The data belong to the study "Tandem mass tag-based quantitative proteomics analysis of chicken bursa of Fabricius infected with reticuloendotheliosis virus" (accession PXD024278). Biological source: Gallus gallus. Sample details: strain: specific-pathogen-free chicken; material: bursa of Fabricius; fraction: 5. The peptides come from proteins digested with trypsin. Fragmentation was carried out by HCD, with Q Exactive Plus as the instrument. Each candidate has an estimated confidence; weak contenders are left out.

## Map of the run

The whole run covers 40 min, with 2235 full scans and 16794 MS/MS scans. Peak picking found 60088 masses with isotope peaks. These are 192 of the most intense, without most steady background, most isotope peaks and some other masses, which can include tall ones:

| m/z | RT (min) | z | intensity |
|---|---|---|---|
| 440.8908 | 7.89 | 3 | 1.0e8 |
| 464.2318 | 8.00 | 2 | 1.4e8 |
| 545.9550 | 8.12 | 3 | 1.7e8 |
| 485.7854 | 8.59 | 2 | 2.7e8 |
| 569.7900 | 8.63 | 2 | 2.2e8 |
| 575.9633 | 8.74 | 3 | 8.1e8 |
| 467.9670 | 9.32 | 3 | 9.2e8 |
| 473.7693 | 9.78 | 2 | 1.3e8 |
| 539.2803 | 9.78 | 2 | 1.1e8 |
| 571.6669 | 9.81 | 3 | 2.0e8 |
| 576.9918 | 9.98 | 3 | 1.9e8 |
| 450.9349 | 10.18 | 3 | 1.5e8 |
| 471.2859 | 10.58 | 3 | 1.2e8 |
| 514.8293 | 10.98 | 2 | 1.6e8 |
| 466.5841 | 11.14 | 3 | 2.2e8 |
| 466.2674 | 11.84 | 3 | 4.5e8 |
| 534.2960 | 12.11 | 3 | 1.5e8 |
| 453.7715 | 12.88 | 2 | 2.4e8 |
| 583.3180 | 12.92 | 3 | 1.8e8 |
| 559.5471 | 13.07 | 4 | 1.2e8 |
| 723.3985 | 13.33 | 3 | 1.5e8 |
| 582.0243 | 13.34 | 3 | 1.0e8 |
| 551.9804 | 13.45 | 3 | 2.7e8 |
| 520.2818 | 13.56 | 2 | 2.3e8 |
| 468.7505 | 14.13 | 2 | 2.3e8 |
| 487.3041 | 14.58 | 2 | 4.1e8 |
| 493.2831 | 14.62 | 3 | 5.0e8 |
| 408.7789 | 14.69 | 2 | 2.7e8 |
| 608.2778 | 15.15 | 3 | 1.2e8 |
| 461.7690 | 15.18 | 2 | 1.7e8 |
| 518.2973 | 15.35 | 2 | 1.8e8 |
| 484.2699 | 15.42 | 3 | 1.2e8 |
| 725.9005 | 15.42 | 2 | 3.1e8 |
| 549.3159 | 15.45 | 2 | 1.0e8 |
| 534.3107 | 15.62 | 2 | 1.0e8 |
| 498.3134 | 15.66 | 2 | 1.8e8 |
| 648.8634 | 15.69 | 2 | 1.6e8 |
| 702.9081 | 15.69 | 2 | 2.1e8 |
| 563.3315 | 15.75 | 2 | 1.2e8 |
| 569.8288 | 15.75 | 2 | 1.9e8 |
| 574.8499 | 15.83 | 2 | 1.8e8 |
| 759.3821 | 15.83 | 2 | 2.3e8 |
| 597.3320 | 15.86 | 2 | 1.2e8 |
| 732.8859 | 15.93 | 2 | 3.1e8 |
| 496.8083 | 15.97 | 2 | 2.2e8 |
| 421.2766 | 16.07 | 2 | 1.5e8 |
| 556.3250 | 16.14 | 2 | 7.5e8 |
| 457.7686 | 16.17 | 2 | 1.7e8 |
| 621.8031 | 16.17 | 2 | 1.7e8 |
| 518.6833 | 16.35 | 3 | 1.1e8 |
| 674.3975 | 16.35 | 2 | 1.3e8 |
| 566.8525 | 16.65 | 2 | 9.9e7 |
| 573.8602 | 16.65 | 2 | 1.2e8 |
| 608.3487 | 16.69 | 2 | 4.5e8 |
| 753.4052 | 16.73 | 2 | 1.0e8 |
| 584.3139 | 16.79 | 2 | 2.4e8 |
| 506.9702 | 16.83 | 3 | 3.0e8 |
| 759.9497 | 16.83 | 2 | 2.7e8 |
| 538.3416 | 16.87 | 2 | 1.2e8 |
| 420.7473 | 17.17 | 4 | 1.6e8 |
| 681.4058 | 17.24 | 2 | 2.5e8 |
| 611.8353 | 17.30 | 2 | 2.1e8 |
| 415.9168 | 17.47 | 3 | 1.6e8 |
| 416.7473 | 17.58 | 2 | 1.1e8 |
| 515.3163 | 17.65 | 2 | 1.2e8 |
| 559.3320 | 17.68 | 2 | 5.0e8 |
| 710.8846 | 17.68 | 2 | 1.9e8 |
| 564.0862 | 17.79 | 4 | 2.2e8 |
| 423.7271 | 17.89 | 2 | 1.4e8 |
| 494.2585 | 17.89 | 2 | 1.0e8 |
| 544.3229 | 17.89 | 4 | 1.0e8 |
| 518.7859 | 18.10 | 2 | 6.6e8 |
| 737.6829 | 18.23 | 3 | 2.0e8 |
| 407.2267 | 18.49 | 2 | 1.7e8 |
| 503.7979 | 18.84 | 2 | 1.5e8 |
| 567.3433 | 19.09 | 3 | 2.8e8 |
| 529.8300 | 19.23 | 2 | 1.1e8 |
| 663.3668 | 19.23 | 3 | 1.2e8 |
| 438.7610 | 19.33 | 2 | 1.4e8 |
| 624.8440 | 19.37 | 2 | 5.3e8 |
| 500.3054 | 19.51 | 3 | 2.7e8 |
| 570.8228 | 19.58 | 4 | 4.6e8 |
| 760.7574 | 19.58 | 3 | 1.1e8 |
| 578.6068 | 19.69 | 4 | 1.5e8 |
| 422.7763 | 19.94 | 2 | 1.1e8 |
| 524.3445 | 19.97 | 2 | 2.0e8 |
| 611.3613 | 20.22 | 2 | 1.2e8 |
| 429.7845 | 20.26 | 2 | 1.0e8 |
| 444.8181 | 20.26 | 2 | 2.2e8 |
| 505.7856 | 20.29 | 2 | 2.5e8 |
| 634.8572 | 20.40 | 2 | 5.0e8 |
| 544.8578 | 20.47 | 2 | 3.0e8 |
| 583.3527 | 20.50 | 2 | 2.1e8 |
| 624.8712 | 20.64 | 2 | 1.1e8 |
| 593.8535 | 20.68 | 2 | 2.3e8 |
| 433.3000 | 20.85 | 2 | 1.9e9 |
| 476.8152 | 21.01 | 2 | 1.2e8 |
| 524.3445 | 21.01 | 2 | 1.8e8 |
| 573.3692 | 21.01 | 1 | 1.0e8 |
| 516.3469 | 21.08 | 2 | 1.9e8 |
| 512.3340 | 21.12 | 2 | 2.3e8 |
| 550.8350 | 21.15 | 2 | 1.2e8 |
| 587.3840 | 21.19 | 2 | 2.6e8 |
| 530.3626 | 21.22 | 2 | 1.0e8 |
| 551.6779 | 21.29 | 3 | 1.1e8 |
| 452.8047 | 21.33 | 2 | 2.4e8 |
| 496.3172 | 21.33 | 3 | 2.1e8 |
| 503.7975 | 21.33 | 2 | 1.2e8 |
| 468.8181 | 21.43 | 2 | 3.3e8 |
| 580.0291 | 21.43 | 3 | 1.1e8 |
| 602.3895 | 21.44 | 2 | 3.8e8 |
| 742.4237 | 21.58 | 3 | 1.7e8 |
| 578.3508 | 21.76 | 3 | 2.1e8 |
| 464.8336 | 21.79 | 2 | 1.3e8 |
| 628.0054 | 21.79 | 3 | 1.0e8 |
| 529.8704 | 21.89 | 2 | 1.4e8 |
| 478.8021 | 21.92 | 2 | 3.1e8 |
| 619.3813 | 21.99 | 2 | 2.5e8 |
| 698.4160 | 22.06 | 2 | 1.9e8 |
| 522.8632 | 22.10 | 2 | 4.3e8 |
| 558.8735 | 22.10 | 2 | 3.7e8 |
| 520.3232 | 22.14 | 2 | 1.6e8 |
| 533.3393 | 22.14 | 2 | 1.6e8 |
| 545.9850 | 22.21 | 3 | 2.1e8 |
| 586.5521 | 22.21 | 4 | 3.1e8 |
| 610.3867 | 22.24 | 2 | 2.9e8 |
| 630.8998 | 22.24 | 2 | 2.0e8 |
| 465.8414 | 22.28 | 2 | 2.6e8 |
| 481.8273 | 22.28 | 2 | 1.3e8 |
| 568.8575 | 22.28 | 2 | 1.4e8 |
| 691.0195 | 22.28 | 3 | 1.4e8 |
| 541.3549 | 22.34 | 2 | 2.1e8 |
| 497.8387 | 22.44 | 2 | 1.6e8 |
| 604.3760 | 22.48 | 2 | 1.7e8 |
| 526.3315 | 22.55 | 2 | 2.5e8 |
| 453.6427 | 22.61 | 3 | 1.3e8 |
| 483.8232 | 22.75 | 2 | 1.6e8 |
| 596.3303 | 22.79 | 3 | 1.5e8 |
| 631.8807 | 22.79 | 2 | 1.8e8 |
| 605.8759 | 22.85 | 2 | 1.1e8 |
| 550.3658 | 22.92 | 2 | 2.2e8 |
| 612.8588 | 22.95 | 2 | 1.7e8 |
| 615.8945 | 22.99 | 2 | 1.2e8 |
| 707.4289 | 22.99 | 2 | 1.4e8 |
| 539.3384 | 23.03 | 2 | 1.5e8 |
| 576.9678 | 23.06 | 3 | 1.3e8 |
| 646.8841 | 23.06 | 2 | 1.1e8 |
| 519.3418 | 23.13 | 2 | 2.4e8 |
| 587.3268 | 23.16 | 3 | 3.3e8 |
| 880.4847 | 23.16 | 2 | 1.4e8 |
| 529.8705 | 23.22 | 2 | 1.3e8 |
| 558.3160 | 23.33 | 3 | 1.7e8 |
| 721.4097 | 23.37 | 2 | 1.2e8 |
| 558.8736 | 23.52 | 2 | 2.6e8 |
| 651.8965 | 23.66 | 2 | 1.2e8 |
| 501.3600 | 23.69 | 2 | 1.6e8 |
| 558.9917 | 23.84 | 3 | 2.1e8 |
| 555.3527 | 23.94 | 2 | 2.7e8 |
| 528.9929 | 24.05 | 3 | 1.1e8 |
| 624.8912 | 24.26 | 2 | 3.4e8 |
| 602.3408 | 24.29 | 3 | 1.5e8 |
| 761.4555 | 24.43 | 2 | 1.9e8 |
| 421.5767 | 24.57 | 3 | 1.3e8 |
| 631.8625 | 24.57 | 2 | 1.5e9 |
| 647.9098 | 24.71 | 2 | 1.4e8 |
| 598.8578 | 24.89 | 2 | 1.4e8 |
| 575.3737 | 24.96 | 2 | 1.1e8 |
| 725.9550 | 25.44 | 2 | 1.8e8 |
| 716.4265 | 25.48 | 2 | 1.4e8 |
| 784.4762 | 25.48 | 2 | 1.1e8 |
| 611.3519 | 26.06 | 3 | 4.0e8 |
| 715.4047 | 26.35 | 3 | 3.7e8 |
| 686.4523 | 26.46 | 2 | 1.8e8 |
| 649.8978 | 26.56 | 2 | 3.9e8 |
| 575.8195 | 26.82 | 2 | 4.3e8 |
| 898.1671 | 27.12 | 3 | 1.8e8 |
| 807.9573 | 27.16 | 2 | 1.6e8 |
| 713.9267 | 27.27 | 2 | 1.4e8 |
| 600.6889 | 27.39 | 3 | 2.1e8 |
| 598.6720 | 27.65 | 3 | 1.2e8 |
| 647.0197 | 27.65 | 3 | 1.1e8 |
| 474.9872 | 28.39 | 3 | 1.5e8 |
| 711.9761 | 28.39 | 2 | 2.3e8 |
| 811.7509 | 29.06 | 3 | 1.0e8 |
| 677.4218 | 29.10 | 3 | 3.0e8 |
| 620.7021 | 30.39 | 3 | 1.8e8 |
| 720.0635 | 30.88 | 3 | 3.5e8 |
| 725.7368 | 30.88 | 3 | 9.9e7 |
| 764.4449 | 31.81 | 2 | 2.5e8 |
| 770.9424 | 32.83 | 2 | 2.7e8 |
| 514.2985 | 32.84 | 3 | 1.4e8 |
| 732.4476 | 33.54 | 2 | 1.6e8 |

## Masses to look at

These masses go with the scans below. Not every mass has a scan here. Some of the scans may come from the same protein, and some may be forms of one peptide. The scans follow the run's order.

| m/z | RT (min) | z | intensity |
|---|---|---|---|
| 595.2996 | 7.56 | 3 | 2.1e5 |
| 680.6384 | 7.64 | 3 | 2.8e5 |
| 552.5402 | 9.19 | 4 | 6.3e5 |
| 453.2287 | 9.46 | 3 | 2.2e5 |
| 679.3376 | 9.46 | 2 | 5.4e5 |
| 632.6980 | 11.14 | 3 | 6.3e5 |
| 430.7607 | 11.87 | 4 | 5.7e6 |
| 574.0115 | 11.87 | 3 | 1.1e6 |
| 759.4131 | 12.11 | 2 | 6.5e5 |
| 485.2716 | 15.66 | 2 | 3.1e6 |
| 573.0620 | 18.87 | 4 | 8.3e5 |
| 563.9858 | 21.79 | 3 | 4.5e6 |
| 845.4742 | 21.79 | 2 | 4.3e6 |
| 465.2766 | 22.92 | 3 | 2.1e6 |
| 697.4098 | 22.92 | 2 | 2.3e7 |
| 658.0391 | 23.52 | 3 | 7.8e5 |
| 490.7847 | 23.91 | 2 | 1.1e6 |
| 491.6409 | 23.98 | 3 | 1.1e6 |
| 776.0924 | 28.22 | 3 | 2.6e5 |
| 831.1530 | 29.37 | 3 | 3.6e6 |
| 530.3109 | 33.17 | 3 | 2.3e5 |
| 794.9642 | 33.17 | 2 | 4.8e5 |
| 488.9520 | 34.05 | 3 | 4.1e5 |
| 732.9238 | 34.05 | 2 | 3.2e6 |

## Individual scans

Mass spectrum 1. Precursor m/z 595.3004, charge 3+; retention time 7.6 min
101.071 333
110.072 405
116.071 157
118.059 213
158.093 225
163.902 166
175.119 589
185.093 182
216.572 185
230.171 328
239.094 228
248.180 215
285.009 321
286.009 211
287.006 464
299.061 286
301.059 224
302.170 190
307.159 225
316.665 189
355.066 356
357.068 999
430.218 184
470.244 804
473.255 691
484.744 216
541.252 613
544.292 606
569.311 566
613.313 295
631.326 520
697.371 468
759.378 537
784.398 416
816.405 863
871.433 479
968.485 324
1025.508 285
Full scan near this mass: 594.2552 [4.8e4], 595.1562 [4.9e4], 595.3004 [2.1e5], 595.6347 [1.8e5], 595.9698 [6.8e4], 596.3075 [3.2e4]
Suggested sequence: (+229.16)-QN(+0.98)ASQGPSSQVGTHR
Confidence: good, 95%
Protein: Target of EGR1 protein 1 (TOE1, F1N9P8)
What each peak is: 101.071 imm. Q, 110.072 imm. H, 158.093 y1-NH3, 175.119 y1, 185.093 int PS, 230.171 whole tag, 470.244 y4, 473.255 b2, 484.744 y9++, 544.292 b3, 569.311 y5, 613.313 b4-H2O, 631.326 b4, 697.371 y6, 759.378 b5, 784.398 y7, 816.405 b6, 871.433 y8, 968.485 y9, 1025.508 y10

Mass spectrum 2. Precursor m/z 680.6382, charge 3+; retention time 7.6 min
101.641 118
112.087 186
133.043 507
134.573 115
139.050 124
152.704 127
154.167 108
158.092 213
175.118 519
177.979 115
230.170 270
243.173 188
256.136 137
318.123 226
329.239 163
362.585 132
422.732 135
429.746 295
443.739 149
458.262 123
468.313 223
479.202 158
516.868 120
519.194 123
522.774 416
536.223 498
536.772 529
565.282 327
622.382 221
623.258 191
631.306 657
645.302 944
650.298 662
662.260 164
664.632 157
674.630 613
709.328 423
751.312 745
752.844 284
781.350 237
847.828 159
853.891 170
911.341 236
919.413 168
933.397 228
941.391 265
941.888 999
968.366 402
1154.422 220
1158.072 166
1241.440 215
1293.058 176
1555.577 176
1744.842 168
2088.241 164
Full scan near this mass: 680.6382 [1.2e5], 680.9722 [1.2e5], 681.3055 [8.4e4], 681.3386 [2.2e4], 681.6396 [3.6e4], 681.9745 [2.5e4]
Suggested sequence: (+229.16)-VRPGC(+57.02)SGEGC(+57.02)AGSGGSC(+57.02)R
Confidence: firm, 99%
Protein: MARVEL domain containing 2 (MARVELD2, A0A8V0Y5U6)
What each peak is: 112.087 imm. R-NH3, 133.043 imm. C(cam), 158.092 y1-NH3, 175.118 y1, 230.170 whole tag, 243.173 b2++, 318.123 y2-NH3, 329.239 b1, 443.739 b6++, 468.313 b2-NH3, 479.202 y4, 519.194 y5-NH3, 536.223 y5, 536.772 b8++, 565.282 b9++, 622.382 b4-NH3, 623.258 y6, 645.302 b10++, 662.260 y7-H2O, 674.630 precursor-H2O+++, 709.328 b12++, 751.312 y8, 752.844 b13++, 781.350 b14++, 847.828 y17-NH3++, 911.341 y9, 933.397 b17++, 968.366 y10, 1154.422 y12, 1555.577 y16

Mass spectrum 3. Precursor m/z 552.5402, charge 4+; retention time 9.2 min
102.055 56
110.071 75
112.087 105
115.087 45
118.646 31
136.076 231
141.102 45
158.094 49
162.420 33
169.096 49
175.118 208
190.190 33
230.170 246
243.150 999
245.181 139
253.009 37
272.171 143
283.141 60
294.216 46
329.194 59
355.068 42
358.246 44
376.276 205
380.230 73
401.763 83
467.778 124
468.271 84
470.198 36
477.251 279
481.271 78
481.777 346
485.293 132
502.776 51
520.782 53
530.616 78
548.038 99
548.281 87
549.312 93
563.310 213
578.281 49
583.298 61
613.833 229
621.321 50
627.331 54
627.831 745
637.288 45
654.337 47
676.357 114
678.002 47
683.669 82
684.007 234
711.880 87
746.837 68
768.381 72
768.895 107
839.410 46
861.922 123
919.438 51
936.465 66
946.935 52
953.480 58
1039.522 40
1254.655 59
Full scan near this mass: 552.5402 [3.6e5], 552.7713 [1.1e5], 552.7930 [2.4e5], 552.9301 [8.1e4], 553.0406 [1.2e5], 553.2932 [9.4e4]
Suggested sequence: (+229.16)-K(+229.16)QSC(+57.02)YEPANADGRPR
Confidence: firm, 99%
Protein: Target of EGR1 protein 1 (TOE1, F1N9P8)
What each peak is: 102.055 imm. E, 112.087 imm. R-NH3, 136.076 imm. Y, 141.102 int PA-CO, 158.094 y1-NH3, 169.096 int PA, 175.118 y1, 230.170 whole tag, 243.150 y4++, 272.171 y2, 283.141 int PAN, 294.216 b1++, 358.246 b2++, 401.763 b3++, 468.271 y4-NH3, 477.251 y9++, 481.777 b4++, 485.293 y4, 548.038 precursor-H2O++++, 548.281 precursor-NH3++++, 563.310 b5++, 583.298 y5-NH3, 627.831 b6++, 654.337 y6-NH3, 676.357 b7++, 711.880 b8++, 746.837 y13++, 768.381 y7-NH3, 768.895 b9++, 839.410 y8-NH3, 861.922 b11++, 936.465 y9-NH3, 953.480 y9, 1254.655 b6

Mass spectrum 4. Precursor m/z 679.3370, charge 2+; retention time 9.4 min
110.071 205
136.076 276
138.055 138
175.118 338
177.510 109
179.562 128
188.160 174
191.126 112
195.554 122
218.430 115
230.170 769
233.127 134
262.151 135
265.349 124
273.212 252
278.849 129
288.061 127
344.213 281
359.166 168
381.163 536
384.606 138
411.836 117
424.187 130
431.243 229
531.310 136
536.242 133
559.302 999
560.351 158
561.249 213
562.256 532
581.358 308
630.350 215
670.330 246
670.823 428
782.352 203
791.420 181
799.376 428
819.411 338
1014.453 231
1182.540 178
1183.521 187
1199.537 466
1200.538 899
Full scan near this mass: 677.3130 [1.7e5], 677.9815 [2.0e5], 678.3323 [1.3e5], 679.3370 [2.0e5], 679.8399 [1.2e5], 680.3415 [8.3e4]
Suggested sequence: (+229.16)-NSQPYYNSR
Confidence: firm, 99%
Protein: Cell cycle associated protein 1 (CAPRIN1, Q5XNV3)
What each peak is: 136.076 imm. Y, 175.118 y1, 230.170 whole tag, 262.151 y2, 344.213 b1, 359.166 y3-NH3, 424.187 int PYY, 431.243 b2, 531.310 a3, 559.302 b3, 670.330 precursor-H2O++, 670.823 precursor-NH3++, 782.352 y6-NH3, 791.420 a5, 799.376 y6, 819.411 b5, 1014.453 y8

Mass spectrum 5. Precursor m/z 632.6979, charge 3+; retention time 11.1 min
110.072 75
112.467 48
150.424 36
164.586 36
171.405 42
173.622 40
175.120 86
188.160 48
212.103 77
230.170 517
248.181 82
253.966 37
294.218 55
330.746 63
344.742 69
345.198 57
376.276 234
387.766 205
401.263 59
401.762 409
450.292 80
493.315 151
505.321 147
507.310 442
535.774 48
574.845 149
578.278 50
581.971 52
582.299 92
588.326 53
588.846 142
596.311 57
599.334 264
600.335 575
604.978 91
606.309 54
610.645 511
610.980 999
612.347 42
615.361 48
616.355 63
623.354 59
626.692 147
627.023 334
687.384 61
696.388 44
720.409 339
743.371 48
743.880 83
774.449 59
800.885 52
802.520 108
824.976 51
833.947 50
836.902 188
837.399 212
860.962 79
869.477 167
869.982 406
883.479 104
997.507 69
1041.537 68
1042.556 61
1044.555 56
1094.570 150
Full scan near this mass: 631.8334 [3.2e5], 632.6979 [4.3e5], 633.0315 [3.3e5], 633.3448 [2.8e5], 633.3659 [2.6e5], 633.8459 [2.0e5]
Suggested sequence: (+229.16)-K(+229.16)TNPNYSQEK(+229.16)
Confidence: firm, 99%
Protein: Elongation factor for RNA polymerase II (ELL, Q5ZLS5)
What each peak is: 230.170 whole tag, 294.218 b1++, 344.742 b2++, 376.276 y1, 401.762 b3++, 450.292 b4++, 505.321 y2, 507.310 b5++, 588.846 b6++, 615.361 y3-H2O, 616.355 y3-NH3, 623.354 b7-H2O++, 626.692 precursor-H2O+++, 627.023 precursor-NH3+++, 687.384 b8-H2O++, 696.388 b8++, 720.409 y4, 802.520 b3, 883.479 y5, 997.507 y6, 1094.570 y7

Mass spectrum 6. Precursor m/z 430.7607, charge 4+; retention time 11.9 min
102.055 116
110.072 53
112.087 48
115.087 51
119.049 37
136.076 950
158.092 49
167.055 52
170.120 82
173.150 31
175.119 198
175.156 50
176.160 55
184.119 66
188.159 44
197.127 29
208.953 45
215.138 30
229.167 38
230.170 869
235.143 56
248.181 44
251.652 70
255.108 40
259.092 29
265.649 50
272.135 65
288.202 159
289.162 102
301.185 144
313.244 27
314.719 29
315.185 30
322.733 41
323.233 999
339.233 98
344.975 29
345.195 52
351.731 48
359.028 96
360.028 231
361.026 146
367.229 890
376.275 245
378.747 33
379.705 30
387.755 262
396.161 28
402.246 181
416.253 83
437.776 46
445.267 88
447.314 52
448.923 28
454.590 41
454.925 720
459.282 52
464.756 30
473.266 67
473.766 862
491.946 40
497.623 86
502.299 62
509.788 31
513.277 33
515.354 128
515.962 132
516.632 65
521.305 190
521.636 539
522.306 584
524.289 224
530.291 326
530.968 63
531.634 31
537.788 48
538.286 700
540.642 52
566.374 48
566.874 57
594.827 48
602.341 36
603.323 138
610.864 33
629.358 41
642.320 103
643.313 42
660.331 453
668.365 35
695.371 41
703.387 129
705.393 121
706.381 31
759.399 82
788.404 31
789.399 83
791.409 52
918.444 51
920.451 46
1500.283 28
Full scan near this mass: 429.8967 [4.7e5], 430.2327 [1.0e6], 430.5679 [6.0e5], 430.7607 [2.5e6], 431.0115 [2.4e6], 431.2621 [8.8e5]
Suggested sequence: (+229.16)-DK(+229.16)EDEIRK(+229.16)
Confidence: firm, 99%
Protein: Sodium/hydrogen exchanger (M4M8W5)
What each peak is: 102.055 imm. E, 112.087 imm. R-NH3, 230.170 whole tag, 314.719 y3-NH3++, 323.233 y3++, 345.195 b1, 351.731 b2++, 376.275 y1, 378.747 y4-H2O++, 387.755 y4++, 416.253 b3++, 445.267 y5++, 448.923 b7+++, 459.282 y7+++, 464.756 b4-H2O++, 473.766 b4++, 509.788 y6++, 515.354 y2-NH3, 538.286 b5++, 594.827 b6++
Likely interfering peptide: (+229.16)-HYVEELNR, 3+, precursor 430.23. Ions: 175.119 y1, 289.162 y2, 402.246 y3, 530.291 b2, 629.358 b3, 660.331 y5, 759.399 y6

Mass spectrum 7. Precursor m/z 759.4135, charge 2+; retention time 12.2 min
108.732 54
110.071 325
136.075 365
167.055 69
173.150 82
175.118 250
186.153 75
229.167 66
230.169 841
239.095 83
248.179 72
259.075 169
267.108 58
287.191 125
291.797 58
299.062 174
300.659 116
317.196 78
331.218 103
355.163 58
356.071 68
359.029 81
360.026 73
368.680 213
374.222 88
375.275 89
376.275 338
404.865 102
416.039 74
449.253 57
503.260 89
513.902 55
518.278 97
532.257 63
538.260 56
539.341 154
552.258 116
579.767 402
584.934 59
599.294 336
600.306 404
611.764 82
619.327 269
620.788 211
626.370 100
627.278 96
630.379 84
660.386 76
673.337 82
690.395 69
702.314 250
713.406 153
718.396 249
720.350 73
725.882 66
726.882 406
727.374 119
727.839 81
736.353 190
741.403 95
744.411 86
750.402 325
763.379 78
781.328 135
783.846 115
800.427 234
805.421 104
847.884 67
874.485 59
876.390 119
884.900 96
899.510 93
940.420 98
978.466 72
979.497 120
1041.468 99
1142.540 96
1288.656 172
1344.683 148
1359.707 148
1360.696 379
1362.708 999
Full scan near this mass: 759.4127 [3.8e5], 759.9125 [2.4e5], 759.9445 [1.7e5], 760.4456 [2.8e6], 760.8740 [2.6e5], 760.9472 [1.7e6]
Suggested sequence: (+229.16)-GSGSTVSSSYK(+229.16)
Confidence: firm, 99%
Protein: Neurofilament medium polypeptide (NEFM, P16053)
What each peak is: 136.075 imm. Y, 230.169 whole tag, 287.191 b1, 374.222 b2, 376.275 y1, 518.278 b4, 539.341 y2, 619.327 b5, 626.370 y3, 690.395 a6, 713.406 y4, 718.396 b6, 750.402 precursor-H2O++, 800.427 y5, 805.421 b7, 899.510 y6, 979.497 b9, 1142.540 b10

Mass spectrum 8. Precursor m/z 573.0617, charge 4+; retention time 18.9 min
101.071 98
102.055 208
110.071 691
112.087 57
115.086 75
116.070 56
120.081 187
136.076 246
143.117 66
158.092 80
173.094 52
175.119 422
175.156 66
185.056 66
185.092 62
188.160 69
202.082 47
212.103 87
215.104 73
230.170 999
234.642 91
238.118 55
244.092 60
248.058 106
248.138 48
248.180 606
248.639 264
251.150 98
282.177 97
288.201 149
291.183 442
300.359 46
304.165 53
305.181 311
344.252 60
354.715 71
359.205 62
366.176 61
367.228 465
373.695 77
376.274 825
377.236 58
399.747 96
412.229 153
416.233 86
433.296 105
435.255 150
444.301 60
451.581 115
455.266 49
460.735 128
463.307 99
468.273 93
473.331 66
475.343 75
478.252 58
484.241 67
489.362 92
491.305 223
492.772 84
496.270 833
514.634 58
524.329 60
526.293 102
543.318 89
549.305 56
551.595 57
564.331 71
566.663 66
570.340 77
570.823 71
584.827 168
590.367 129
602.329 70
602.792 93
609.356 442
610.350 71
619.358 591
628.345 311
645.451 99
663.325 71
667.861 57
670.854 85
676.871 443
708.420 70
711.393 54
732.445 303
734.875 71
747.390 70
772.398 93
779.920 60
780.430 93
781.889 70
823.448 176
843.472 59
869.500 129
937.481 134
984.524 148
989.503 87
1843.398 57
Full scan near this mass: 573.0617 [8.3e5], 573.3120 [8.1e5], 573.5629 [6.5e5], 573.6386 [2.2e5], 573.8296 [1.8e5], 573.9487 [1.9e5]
Suggested sequence: (+229.16)-HEIVDNPSALDHLQDK(+229.16)
Confidence: firm, 99%
Protein: GATOR2 complex protein WDR24 (WDR24, Q5ZMV9)
What each peak is: 101.071 imm. Q, 102.055 imm. E, 110.071 imm. H, 185.092 int PS, 212.103 int NP, 215.104 int VD, 230.170 whole tag, 244.092 int QD, 248.639 b2++, 251.150 int HL, 305.181 b3++, 354.715 b4++, 366.176 int LDH, 367.228 b1, 376.274 y1, 412.229 b5++, 435.255 y5++, 451.581 y10+++, 460.735 b6-NH3++, 468.273 a2, 484.241 int PSALD, 491.305 y2, 492.772 y6++, 496.270 b2, 549.305 y7++, 584.827 y8++, 602.329 y3-NH3, 609.356 b3, 619.358 y3, 628.345 y9++, 667.861 y10-H2O++, 676.871 y10++, 708.420 b4, 732.445 y4, 823.448 b5, 869.500 y5, 984.524 y6

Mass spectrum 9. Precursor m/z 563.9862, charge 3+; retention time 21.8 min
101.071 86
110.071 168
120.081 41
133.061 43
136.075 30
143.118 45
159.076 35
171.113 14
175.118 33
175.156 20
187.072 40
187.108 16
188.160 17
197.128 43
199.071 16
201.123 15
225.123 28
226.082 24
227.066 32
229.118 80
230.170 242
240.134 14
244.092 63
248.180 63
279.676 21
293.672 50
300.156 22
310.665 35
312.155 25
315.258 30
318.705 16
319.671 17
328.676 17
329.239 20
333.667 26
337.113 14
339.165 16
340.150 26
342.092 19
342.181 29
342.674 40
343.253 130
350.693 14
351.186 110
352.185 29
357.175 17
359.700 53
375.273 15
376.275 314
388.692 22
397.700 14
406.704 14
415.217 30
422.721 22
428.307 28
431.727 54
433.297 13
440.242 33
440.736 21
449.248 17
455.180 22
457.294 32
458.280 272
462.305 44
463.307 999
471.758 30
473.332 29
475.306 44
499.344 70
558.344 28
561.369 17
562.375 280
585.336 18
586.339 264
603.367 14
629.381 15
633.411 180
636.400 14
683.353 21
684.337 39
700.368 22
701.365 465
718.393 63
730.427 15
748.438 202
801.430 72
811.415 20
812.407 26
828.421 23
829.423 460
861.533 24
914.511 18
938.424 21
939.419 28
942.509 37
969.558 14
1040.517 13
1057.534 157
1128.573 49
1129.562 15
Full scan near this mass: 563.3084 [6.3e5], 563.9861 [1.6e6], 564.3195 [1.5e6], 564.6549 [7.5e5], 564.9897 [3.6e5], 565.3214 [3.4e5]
Suggested sequence: (+229.16)-LN(+0.98)QDQLDAVSK(+229.16)
Confidence: firm, 98%
Protein: Cell cycle associated protein 1 (CAPRIN1, Q5XNV3)
What each peak is: 101.071 imm. Q, 143.118 int AV-CO, 159.076 int DA-CO, 171.113 int AV, 187.072 int DA, 187.108 int VS, 201.123 int LD-CO, 229.118 int LD, 230.170 whole tag, 244.092 int N(+0.98)Q, 300.156 int LDA, 315.258 a1, 343.253 b1, 357.175 int DQL, 376.275 y1, 458.280 b2, 463.307 y2, 558.344 a3, 562.375 y3, 586.339 b3, 633.411 y4, 683.353 b4-H2O, 684.337 b4-NH3, 701.365 b4, 730.427 y5-H2O, 748.438 y5, 801.430 a5, 811.415 b5-H2O, 829.423 b5, 914.511 a6, 942.509 b6, 1040.517 b7-NH3, 1057.534 b7, 1128.573 b8

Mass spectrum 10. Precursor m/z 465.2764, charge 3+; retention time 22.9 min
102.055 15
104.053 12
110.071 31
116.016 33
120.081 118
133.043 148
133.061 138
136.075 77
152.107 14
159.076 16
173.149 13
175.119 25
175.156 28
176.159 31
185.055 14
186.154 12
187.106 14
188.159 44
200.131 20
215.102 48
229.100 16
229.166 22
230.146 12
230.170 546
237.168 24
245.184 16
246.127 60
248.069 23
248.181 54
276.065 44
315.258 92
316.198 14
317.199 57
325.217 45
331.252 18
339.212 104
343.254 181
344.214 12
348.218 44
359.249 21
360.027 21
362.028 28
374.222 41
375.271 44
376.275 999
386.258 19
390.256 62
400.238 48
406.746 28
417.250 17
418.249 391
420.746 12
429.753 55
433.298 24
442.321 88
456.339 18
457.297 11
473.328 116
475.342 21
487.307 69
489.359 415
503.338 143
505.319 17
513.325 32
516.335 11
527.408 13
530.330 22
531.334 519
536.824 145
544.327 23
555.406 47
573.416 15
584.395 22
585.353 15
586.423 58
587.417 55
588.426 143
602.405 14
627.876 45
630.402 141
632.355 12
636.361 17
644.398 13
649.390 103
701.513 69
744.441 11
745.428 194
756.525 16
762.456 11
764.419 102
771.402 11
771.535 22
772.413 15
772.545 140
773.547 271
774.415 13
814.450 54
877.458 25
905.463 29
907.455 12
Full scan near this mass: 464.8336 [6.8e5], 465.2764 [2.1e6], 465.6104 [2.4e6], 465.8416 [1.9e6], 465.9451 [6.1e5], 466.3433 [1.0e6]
Suggested sequence: (+229.16)-STIVDC(+57.02)LK(+229.16)
Confidence: firm, 99%
Protein: AP-1 complex subunit gamma (AP1G1, A0A8V0Y093)
What each peak is: 133.043 imm. C(cam), 187.106 int VD-CO, 215.102 int VD, 230.170 whole tag, 245.184 y2++, 248.069 int DC(+57.02)-CO, 276.065 int DC(+57.02), 317.199 b1, 359.249 y1-NH3, 376.275 y1, 390.256 a2, 400.238 b2-H2O, 418.249 b2, 489.359 y2, 503.338 a3, 513.325 b3-H2O, 531.334 b3, 602.405 a4, 630.402 b4, 649.390 y3, 745.428 b5, 764.419 y4, 905.463 b6

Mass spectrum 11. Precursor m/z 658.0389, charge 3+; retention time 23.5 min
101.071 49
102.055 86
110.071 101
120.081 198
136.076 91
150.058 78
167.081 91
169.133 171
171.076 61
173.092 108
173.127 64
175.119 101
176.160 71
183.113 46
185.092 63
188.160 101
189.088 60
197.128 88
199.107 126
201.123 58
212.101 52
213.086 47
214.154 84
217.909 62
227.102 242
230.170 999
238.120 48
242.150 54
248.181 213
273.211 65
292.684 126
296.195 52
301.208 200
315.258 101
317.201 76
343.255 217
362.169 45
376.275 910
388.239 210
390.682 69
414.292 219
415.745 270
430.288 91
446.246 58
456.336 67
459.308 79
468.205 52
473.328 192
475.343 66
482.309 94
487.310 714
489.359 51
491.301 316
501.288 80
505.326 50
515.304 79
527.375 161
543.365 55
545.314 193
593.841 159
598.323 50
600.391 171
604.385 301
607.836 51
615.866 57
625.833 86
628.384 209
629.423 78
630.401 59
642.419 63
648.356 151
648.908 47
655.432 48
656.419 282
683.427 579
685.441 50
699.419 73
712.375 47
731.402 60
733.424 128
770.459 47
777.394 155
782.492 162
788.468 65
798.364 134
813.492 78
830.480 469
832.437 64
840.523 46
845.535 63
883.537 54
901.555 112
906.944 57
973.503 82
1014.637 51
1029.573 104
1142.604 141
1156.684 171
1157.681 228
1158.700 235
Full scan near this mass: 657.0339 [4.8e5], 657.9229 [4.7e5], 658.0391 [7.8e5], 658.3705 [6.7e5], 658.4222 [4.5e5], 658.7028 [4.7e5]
Suggested sequence: (+229.16)-SAVPVVTSGDPEIDK(+229.16)
Confidence: firm, 99%
Protein: Eukaryotic translation initiation factor 2A (EIF2A, Q5ZKC1)
What each peak is: 102.055 imm. E, 230.170 whole tag, 296.195 int VPV, 317.201 b1, 376.275 y1, 388.239 b2, 415.745 y5++, 459.308 a3, 487.310 b3, 491.301 y2, 604.385 y3, 655.432 a5, 683.427 b5, 733.424 y4, 782.492 b6, 830.480 y5, 883.537 b7

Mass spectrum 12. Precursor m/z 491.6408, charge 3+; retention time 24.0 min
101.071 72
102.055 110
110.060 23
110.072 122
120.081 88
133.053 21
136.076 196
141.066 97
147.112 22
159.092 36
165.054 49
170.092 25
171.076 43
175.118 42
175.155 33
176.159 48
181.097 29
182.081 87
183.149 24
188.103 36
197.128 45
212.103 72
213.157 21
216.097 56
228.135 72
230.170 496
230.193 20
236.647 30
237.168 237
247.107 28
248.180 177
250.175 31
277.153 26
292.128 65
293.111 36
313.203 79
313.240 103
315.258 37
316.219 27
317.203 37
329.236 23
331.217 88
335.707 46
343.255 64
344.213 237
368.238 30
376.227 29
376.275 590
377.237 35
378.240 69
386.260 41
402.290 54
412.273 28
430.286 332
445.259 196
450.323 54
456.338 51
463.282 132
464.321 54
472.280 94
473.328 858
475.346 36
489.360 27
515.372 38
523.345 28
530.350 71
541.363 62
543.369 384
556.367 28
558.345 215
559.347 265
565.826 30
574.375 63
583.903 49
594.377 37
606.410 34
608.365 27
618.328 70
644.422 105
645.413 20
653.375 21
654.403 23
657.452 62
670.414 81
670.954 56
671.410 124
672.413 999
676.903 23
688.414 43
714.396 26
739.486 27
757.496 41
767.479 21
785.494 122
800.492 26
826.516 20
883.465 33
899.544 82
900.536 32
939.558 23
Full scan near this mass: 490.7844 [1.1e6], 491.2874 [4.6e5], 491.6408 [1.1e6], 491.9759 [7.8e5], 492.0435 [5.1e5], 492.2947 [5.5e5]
Suggested sequence: (+229.16)-TVLEINTPK(+229.16)
Confidence: fair, 80%
Other contenders: (+229.16)-TVIEINTPK(+229.16) (speculative, 20%)
The I/L forms fit the peaks equally well.
Protein: Collagen type V alpha 1 chain (COL5A1, A0A8V1A8M8)
What each peak is for the first candidate: 102.055 imm. E, 188.103 int NT-CO, 216.097 int NT, 228.135 int IN, 230.170 whole tag, 237.168 y2++, 331.217 b1, 335.707 y4-H2O++, 376.275 y1, 402.290 a2, 412.273 b2-H2O, 430.286 b2, 473.328 y2, 515.372 a3, 543.369 b3, 556.367 y3-H2O, 574.375 y3, 654.403 b4-H2O, 672.413 b4, 688.414 y4, 757.496 a5, 767.479 b5-H2O, 785.494 b5, 899.544 b6

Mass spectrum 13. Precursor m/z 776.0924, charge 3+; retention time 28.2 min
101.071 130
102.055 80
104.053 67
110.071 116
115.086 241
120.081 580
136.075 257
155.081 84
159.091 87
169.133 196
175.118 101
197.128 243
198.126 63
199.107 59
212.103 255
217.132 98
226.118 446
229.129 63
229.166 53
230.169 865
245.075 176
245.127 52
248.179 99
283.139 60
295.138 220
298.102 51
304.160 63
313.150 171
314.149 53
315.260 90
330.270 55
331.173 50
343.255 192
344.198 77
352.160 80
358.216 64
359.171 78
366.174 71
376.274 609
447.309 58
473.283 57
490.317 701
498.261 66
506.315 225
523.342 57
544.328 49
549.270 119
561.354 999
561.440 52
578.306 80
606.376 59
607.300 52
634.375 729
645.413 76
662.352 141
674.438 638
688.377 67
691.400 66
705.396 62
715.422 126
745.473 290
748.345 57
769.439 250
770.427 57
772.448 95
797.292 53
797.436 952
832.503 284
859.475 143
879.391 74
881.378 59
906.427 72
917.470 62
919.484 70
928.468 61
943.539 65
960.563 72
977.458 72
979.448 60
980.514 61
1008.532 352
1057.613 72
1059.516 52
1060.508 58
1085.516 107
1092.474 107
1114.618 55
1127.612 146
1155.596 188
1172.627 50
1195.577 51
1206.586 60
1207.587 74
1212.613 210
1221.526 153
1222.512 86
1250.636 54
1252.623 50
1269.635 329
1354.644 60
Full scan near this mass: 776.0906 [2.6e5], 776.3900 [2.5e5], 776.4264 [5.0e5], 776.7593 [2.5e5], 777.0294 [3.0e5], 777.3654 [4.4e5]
Suggested sequence: (+229.16)-LYQYPNFGGPQSALANK(+229.16)
Confidence: firm, 99%
Protein: Eukaryotic translation initiation factor 2A (EIF2A, Q5ZKC1)
What each peak is: 101.071 imm. Q, 120.081 imm. F, 136.075 imm. Y, 155.081 int GP, 212.103 int PN, 226.118 int PQ, 230.169 whole tag, 283.139 int GPQ, 295.138 int PQS-H2O, 313.150 int PQS, 315.260 a1, 343.255 b1, 359.171 int PNF, 376.274 y1, 490.317 y2, 506.315 b2, 544.328 y3-NH3, 561.354 y3, 606.376 a3, 634.375 b3, 674.438 y4, 745.473 y5, 769.439 a4, 797.436 b4, 832.503 y6, 943.539 y7-NH3, 960.563 y7, 1008.532 b6, 1057.613 y8, 1155.596 b7, 1212.613 b8, 1252.623 b9-NH3, 1269.635 b9

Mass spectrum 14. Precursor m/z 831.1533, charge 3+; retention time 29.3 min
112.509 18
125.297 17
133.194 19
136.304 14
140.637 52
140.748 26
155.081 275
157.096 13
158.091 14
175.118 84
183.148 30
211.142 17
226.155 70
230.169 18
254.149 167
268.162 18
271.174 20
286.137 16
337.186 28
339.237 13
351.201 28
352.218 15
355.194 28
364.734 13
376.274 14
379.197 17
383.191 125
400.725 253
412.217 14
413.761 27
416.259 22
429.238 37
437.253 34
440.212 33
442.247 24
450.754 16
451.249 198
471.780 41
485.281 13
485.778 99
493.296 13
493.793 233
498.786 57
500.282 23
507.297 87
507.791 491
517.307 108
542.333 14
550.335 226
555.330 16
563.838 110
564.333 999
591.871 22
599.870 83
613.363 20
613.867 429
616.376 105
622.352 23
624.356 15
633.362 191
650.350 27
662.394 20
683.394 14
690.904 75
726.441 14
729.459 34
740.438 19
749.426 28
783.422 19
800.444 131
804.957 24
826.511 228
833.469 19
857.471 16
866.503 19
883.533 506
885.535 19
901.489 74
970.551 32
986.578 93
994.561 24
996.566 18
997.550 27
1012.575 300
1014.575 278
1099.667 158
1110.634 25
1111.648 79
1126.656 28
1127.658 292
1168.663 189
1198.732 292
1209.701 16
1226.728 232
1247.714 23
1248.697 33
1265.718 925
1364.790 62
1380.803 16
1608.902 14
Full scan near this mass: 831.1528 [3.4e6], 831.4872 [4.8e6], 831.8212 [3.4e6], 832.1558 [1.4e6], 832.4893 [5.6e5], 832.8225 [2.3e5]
Suggested sequence: (+229.16)-LREGDTIIVPGVEGPIVTQIR
Confidence: firm, 99%
Protein: Eukaryotic translation initiation factor 5B (EIF5B, A0A8V0YTY9)
What each peak is: 155.081 int PG, 157.096 int GV, 158.091 y1-NH3, 175.118 y1, 183.148 int PI-CO, 211.142 int PI, 230.169 whole tag, 254.149 int VPG, 268.162 int GPI, 271.174 y2-NH3, 286.137 int GVE, 383.191 int PGVE, 400.725 b5++, 413.761 y7++, 416.259 y3, 440.212 int PGVEG, 442.247 b6-H2O++, 451.249 b6++, 498.786 b7-H2O++, 500.282 y4-NH3, 507.791 b7++, 517.307 y4, 555.330 b8-H2O++, 564.333 b8++, 613.867 b9++, 616.376 y5, 624.356 y12-H2O++, 633.362 y12++, 662.394 b10++, 690.904 b11++, 729.459 y6, 740.438 b12++, 783.422 b5-NH3, 800.444 b5, 804.957 b13++, 826.511 y7, 833.469 b14++, 866.503 y8-NH3, 883.533 y8, 901.489 b6, 986.578 a7, 994.561 y9-H2O, 996.566 b7-H2O, 997.550 b7-NH3, 1012.575 y9, 1014.575 b7, 1099.667 a8, 1110.634 b8-NH3, 1111.648 y10, 1127.658 b8, 1168.663 y11, 1198.732 a9, 1209.701 b9-NH3, 1226.728 b9, 1247.714 y12-H2O, 1248.697 y12-NH3, 1265.718 y12, 1364.790 y13, 1380.803 b11, 1608.902 b13

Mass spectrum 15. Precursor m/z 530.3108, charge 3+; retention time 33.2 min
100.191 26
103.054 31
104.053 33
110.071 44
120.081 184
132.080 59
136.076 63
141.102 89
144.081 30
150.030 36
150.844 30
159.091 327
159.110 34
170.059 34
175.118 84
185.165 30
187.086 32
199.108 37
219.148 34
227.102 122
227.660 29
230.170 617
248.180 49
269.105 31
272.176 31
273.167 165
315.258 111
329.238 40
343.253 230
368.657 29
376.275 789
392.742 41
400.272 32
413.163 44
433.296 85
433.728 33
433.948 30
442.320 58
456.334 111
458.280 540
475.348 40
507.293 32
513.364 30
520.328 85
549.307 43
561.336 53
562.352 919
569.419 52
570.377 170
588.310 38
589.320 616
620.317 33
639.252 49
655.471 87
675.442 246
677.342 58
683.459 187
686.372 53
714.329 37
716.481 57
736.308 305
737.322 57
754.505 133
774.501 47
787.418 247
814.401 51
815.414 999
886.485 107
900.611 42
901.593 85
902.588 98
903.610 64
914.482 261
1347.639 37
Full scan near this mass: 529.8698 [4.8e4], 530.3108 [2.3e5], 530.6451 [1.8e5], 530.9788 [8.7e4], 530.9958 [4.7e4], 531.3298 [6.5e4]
Suggested sequence: (+229.16)-LDMPEVLWK(+229.16)
Confidence: firm, 99%
Protein: Crooked neck-like protein 1 (CRNKL1, F1P3Q8)
What each peak is: 104.053 imm. M, 159.091 imm. W, 199.108 int PE-CO, 227.102 int PE, 230.170 whole tag, 273.167 y2-NH3++, 315.258 a1, 343.253 b1, 376.275 y1, 458.280 b2, 562.352 y2, 589.320 b3, 675.442 y3, 686.372 b4, 774.501 y4, 787.418 a5, 815.414 b5, 886.485 a6, 914.482 b6

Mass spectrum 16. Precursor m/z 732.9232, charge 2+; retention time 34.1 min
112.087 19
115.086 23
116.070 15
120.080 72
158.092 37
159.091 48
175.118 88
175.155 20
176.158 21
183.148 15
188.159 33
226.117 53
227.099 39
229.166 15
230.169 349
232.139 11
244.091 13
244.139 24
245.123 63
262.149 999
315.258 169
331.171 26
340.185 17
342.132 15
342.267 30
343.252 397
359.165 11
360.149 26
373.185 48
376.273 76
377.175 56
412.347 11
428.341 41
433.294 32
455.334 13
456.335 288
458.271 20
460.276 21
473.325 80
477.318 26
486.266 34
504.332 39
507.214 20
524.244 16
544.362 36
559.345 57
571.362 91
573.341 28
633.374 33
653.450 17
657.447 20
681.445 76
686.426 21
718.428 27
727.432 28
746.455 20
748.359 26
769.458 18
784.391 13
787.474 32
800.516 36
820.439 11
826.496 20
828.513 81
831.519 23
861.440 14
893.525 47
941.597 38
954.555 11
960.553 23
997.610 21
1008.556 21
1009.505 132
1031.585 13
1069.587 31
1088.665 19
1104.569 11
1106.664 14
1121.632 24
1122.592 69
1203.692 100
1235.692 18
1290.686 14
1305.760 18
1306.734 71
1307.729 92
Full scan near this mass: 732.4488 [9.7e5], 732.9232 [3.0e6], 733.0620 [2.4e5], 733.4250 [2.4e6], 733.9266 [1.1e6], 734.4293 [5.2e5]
Suggested sequence: (+229.16)-ILPQFIFN(+0.98)SR
Confidence: firm, 99%
Protein: Eukaryotic translation initiation factor 5B (EIF5B, A0A8V0YTY9)
What each peak is: 112.087 imm. R-NH3, 120.080 imm. F, 158.092 y1-NH3, 175.118 y1, 226.117 int PQ, 230.169 whole tag, 244.139 y2-H2O, 245.123 y2-NH3, 262.149 y2, 315.258 a1, 343.252 b1, 359.165 y3-H2O, 360.149 y3-NH3, 373.185 int PQF, 377.175 y3, 428.341 a2, 456.335 b2, 486.266 int LPQF, 507.214 y4-NH3, 524.244 y4, 653.450 a4, 681.445 b4, 748.359 int PQFIFN(+0.98), 784.391 y6, 800.516 a5, 828.513 b5, 941.597 b6, 1009.505 y8, 1088.665 b7, 1104.569 y9-H2O, 1122.592 y9, 1203.692 b8

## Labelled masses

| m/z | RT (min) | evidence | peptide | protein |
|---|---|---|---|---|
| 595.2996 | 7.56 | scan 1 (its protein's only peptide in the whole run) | (+229.16)-QN(+0.98)ASQGPSSQVGTHR | TOE1 (rests on one peptide) |
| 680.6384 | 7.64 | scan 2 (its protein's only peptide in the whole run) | (+229.16)-VRPGC(+57.02)SGEGC(+57.02)AGSGGSC(+57.02)R | MARVELD2 (rests on one peptide) |
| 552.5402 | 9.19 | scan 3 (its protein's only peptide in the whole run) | (+229.16)-K(+229.16)QSC(+57.02)YEPANADGRPR | TOE1 (rests on one peptide) |
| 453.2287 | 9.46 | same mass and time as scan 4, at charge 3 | (+229.16)-NSQPYYNSR | CAPRIN1 |
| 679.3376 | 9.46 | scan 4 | (+229.16)-NSQPYYNSR | CAPRIN1 |
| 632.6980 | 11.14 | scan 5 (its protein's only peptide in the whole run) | (+229.16)-K(+229.16)TNPNYSQEK(+229.16) | ELL (rests on one peptide) |
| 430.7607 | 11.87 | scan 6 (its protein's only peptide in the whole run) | (+229.16)-DK(+229.16)EDEIRK(+229.16) | Sodium/hydrogen exchanger (M4M8W5) (rests on one peptide) |
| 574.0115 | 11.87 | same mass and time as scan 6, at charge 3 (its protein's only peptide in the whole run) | (+229.16)-DK(+229.16)EDEIRK(+229.16) | Sodium/hydrogen exchanger (M4M8W5) (rests on one peptide) |
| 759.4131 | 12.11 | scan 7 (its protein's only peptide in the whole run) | (+229.16)-GSGSTVSSSYK(+229.16) | NEFM (rests on one peptide) |
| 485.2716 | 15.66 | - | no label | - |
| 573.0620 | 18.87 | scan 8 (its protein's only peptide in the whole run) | (+229.16)-HEIVDNPSALDHLQDK(+229.16) | WDR24 (rests on one peptide) |
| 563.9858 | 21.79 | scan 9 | (+229.16)-LN(+0.98)QDQLDAVSK(+229.16) | CAPRIN1 |
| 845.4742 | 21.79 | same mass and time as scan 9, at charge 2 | (+229.16)-LN(+0.98)QDQLDAVSK(+229.16) | CAPRIN1 |
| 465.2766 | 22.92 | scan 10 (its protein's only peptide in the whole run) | (+229.16)-STIVDC(+57.02)LK(+229.16) | AP1G1 (rests on one peptide) |
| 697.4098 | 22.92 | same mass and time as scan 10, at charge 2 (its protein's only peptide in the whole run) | (+229.16)-STIVDC(+57.02)LK(+229.16) | AP1G1 (rests on one peptide) |
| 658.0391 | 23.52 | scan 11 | (+229.16)-SAVPVVTSGDPEIDK(+229.16) | EIF2A |
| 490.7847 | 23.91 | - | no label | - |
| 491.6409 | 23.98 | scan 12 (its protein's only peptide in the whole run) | (+229.16)-TVLEINTPK(+229.16) (I or L uncertain) | COL5A1 (rests on one peptide) |
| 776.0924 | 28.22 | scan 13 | (+229.16)-LYQYPNFGGPQSALANK(+229.16) | EIF2A |
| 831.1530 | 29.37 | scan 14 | (+229.16)-LREGDTIIVPGVEGPIVTQIR | EIF5B |
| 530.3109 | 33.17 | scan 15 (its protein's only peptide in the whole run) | (+229.16)-LDMPEVLWK(+229.16) | CRNKL1 (rests on one peptide) |
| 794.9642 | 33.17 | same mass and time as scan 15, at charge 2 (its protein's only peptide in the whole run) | (+229.16)-LDMPEVLWK(+229.16) | CRNKL1 (rests on one peptide) |
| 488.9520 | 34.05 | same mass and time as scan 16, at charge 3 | (+229.16)-ILPQFIFN(+0.98)SR | EIF5B |
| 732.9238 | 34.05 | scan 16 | (+229.16)-ILPQFIFN(+0.98)SR | EIF5B |

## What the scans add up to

- Scans 1 and 3: 2 peptides of Target of EGR1 protein 1 (TOE1, F1N9P8). These scans cover residues 353-367 and 447-461 of its 534 residues.
- Scans 4 and 9: 2 peptides of Cell cycle associated protein 1 (CAPRIN1, Q5XNV3). These scans cover residues 81-91 and 593-601 of its 702 residues.
- Scans 11 and 13: 2 peptides of Eukaryotic translation initiation factor 2A (EIF2A, Q5ZKC1). These scans cover residues 200-216 and 522-536 of its 586 residues.
- Scans 14 and 16: 2 peptides of Eukaryotic translation initiation factor 5B (EIF5B, A0A8V0YTY9). These scans cover residues 899-919 and 1113-1122 of its 1237 residues.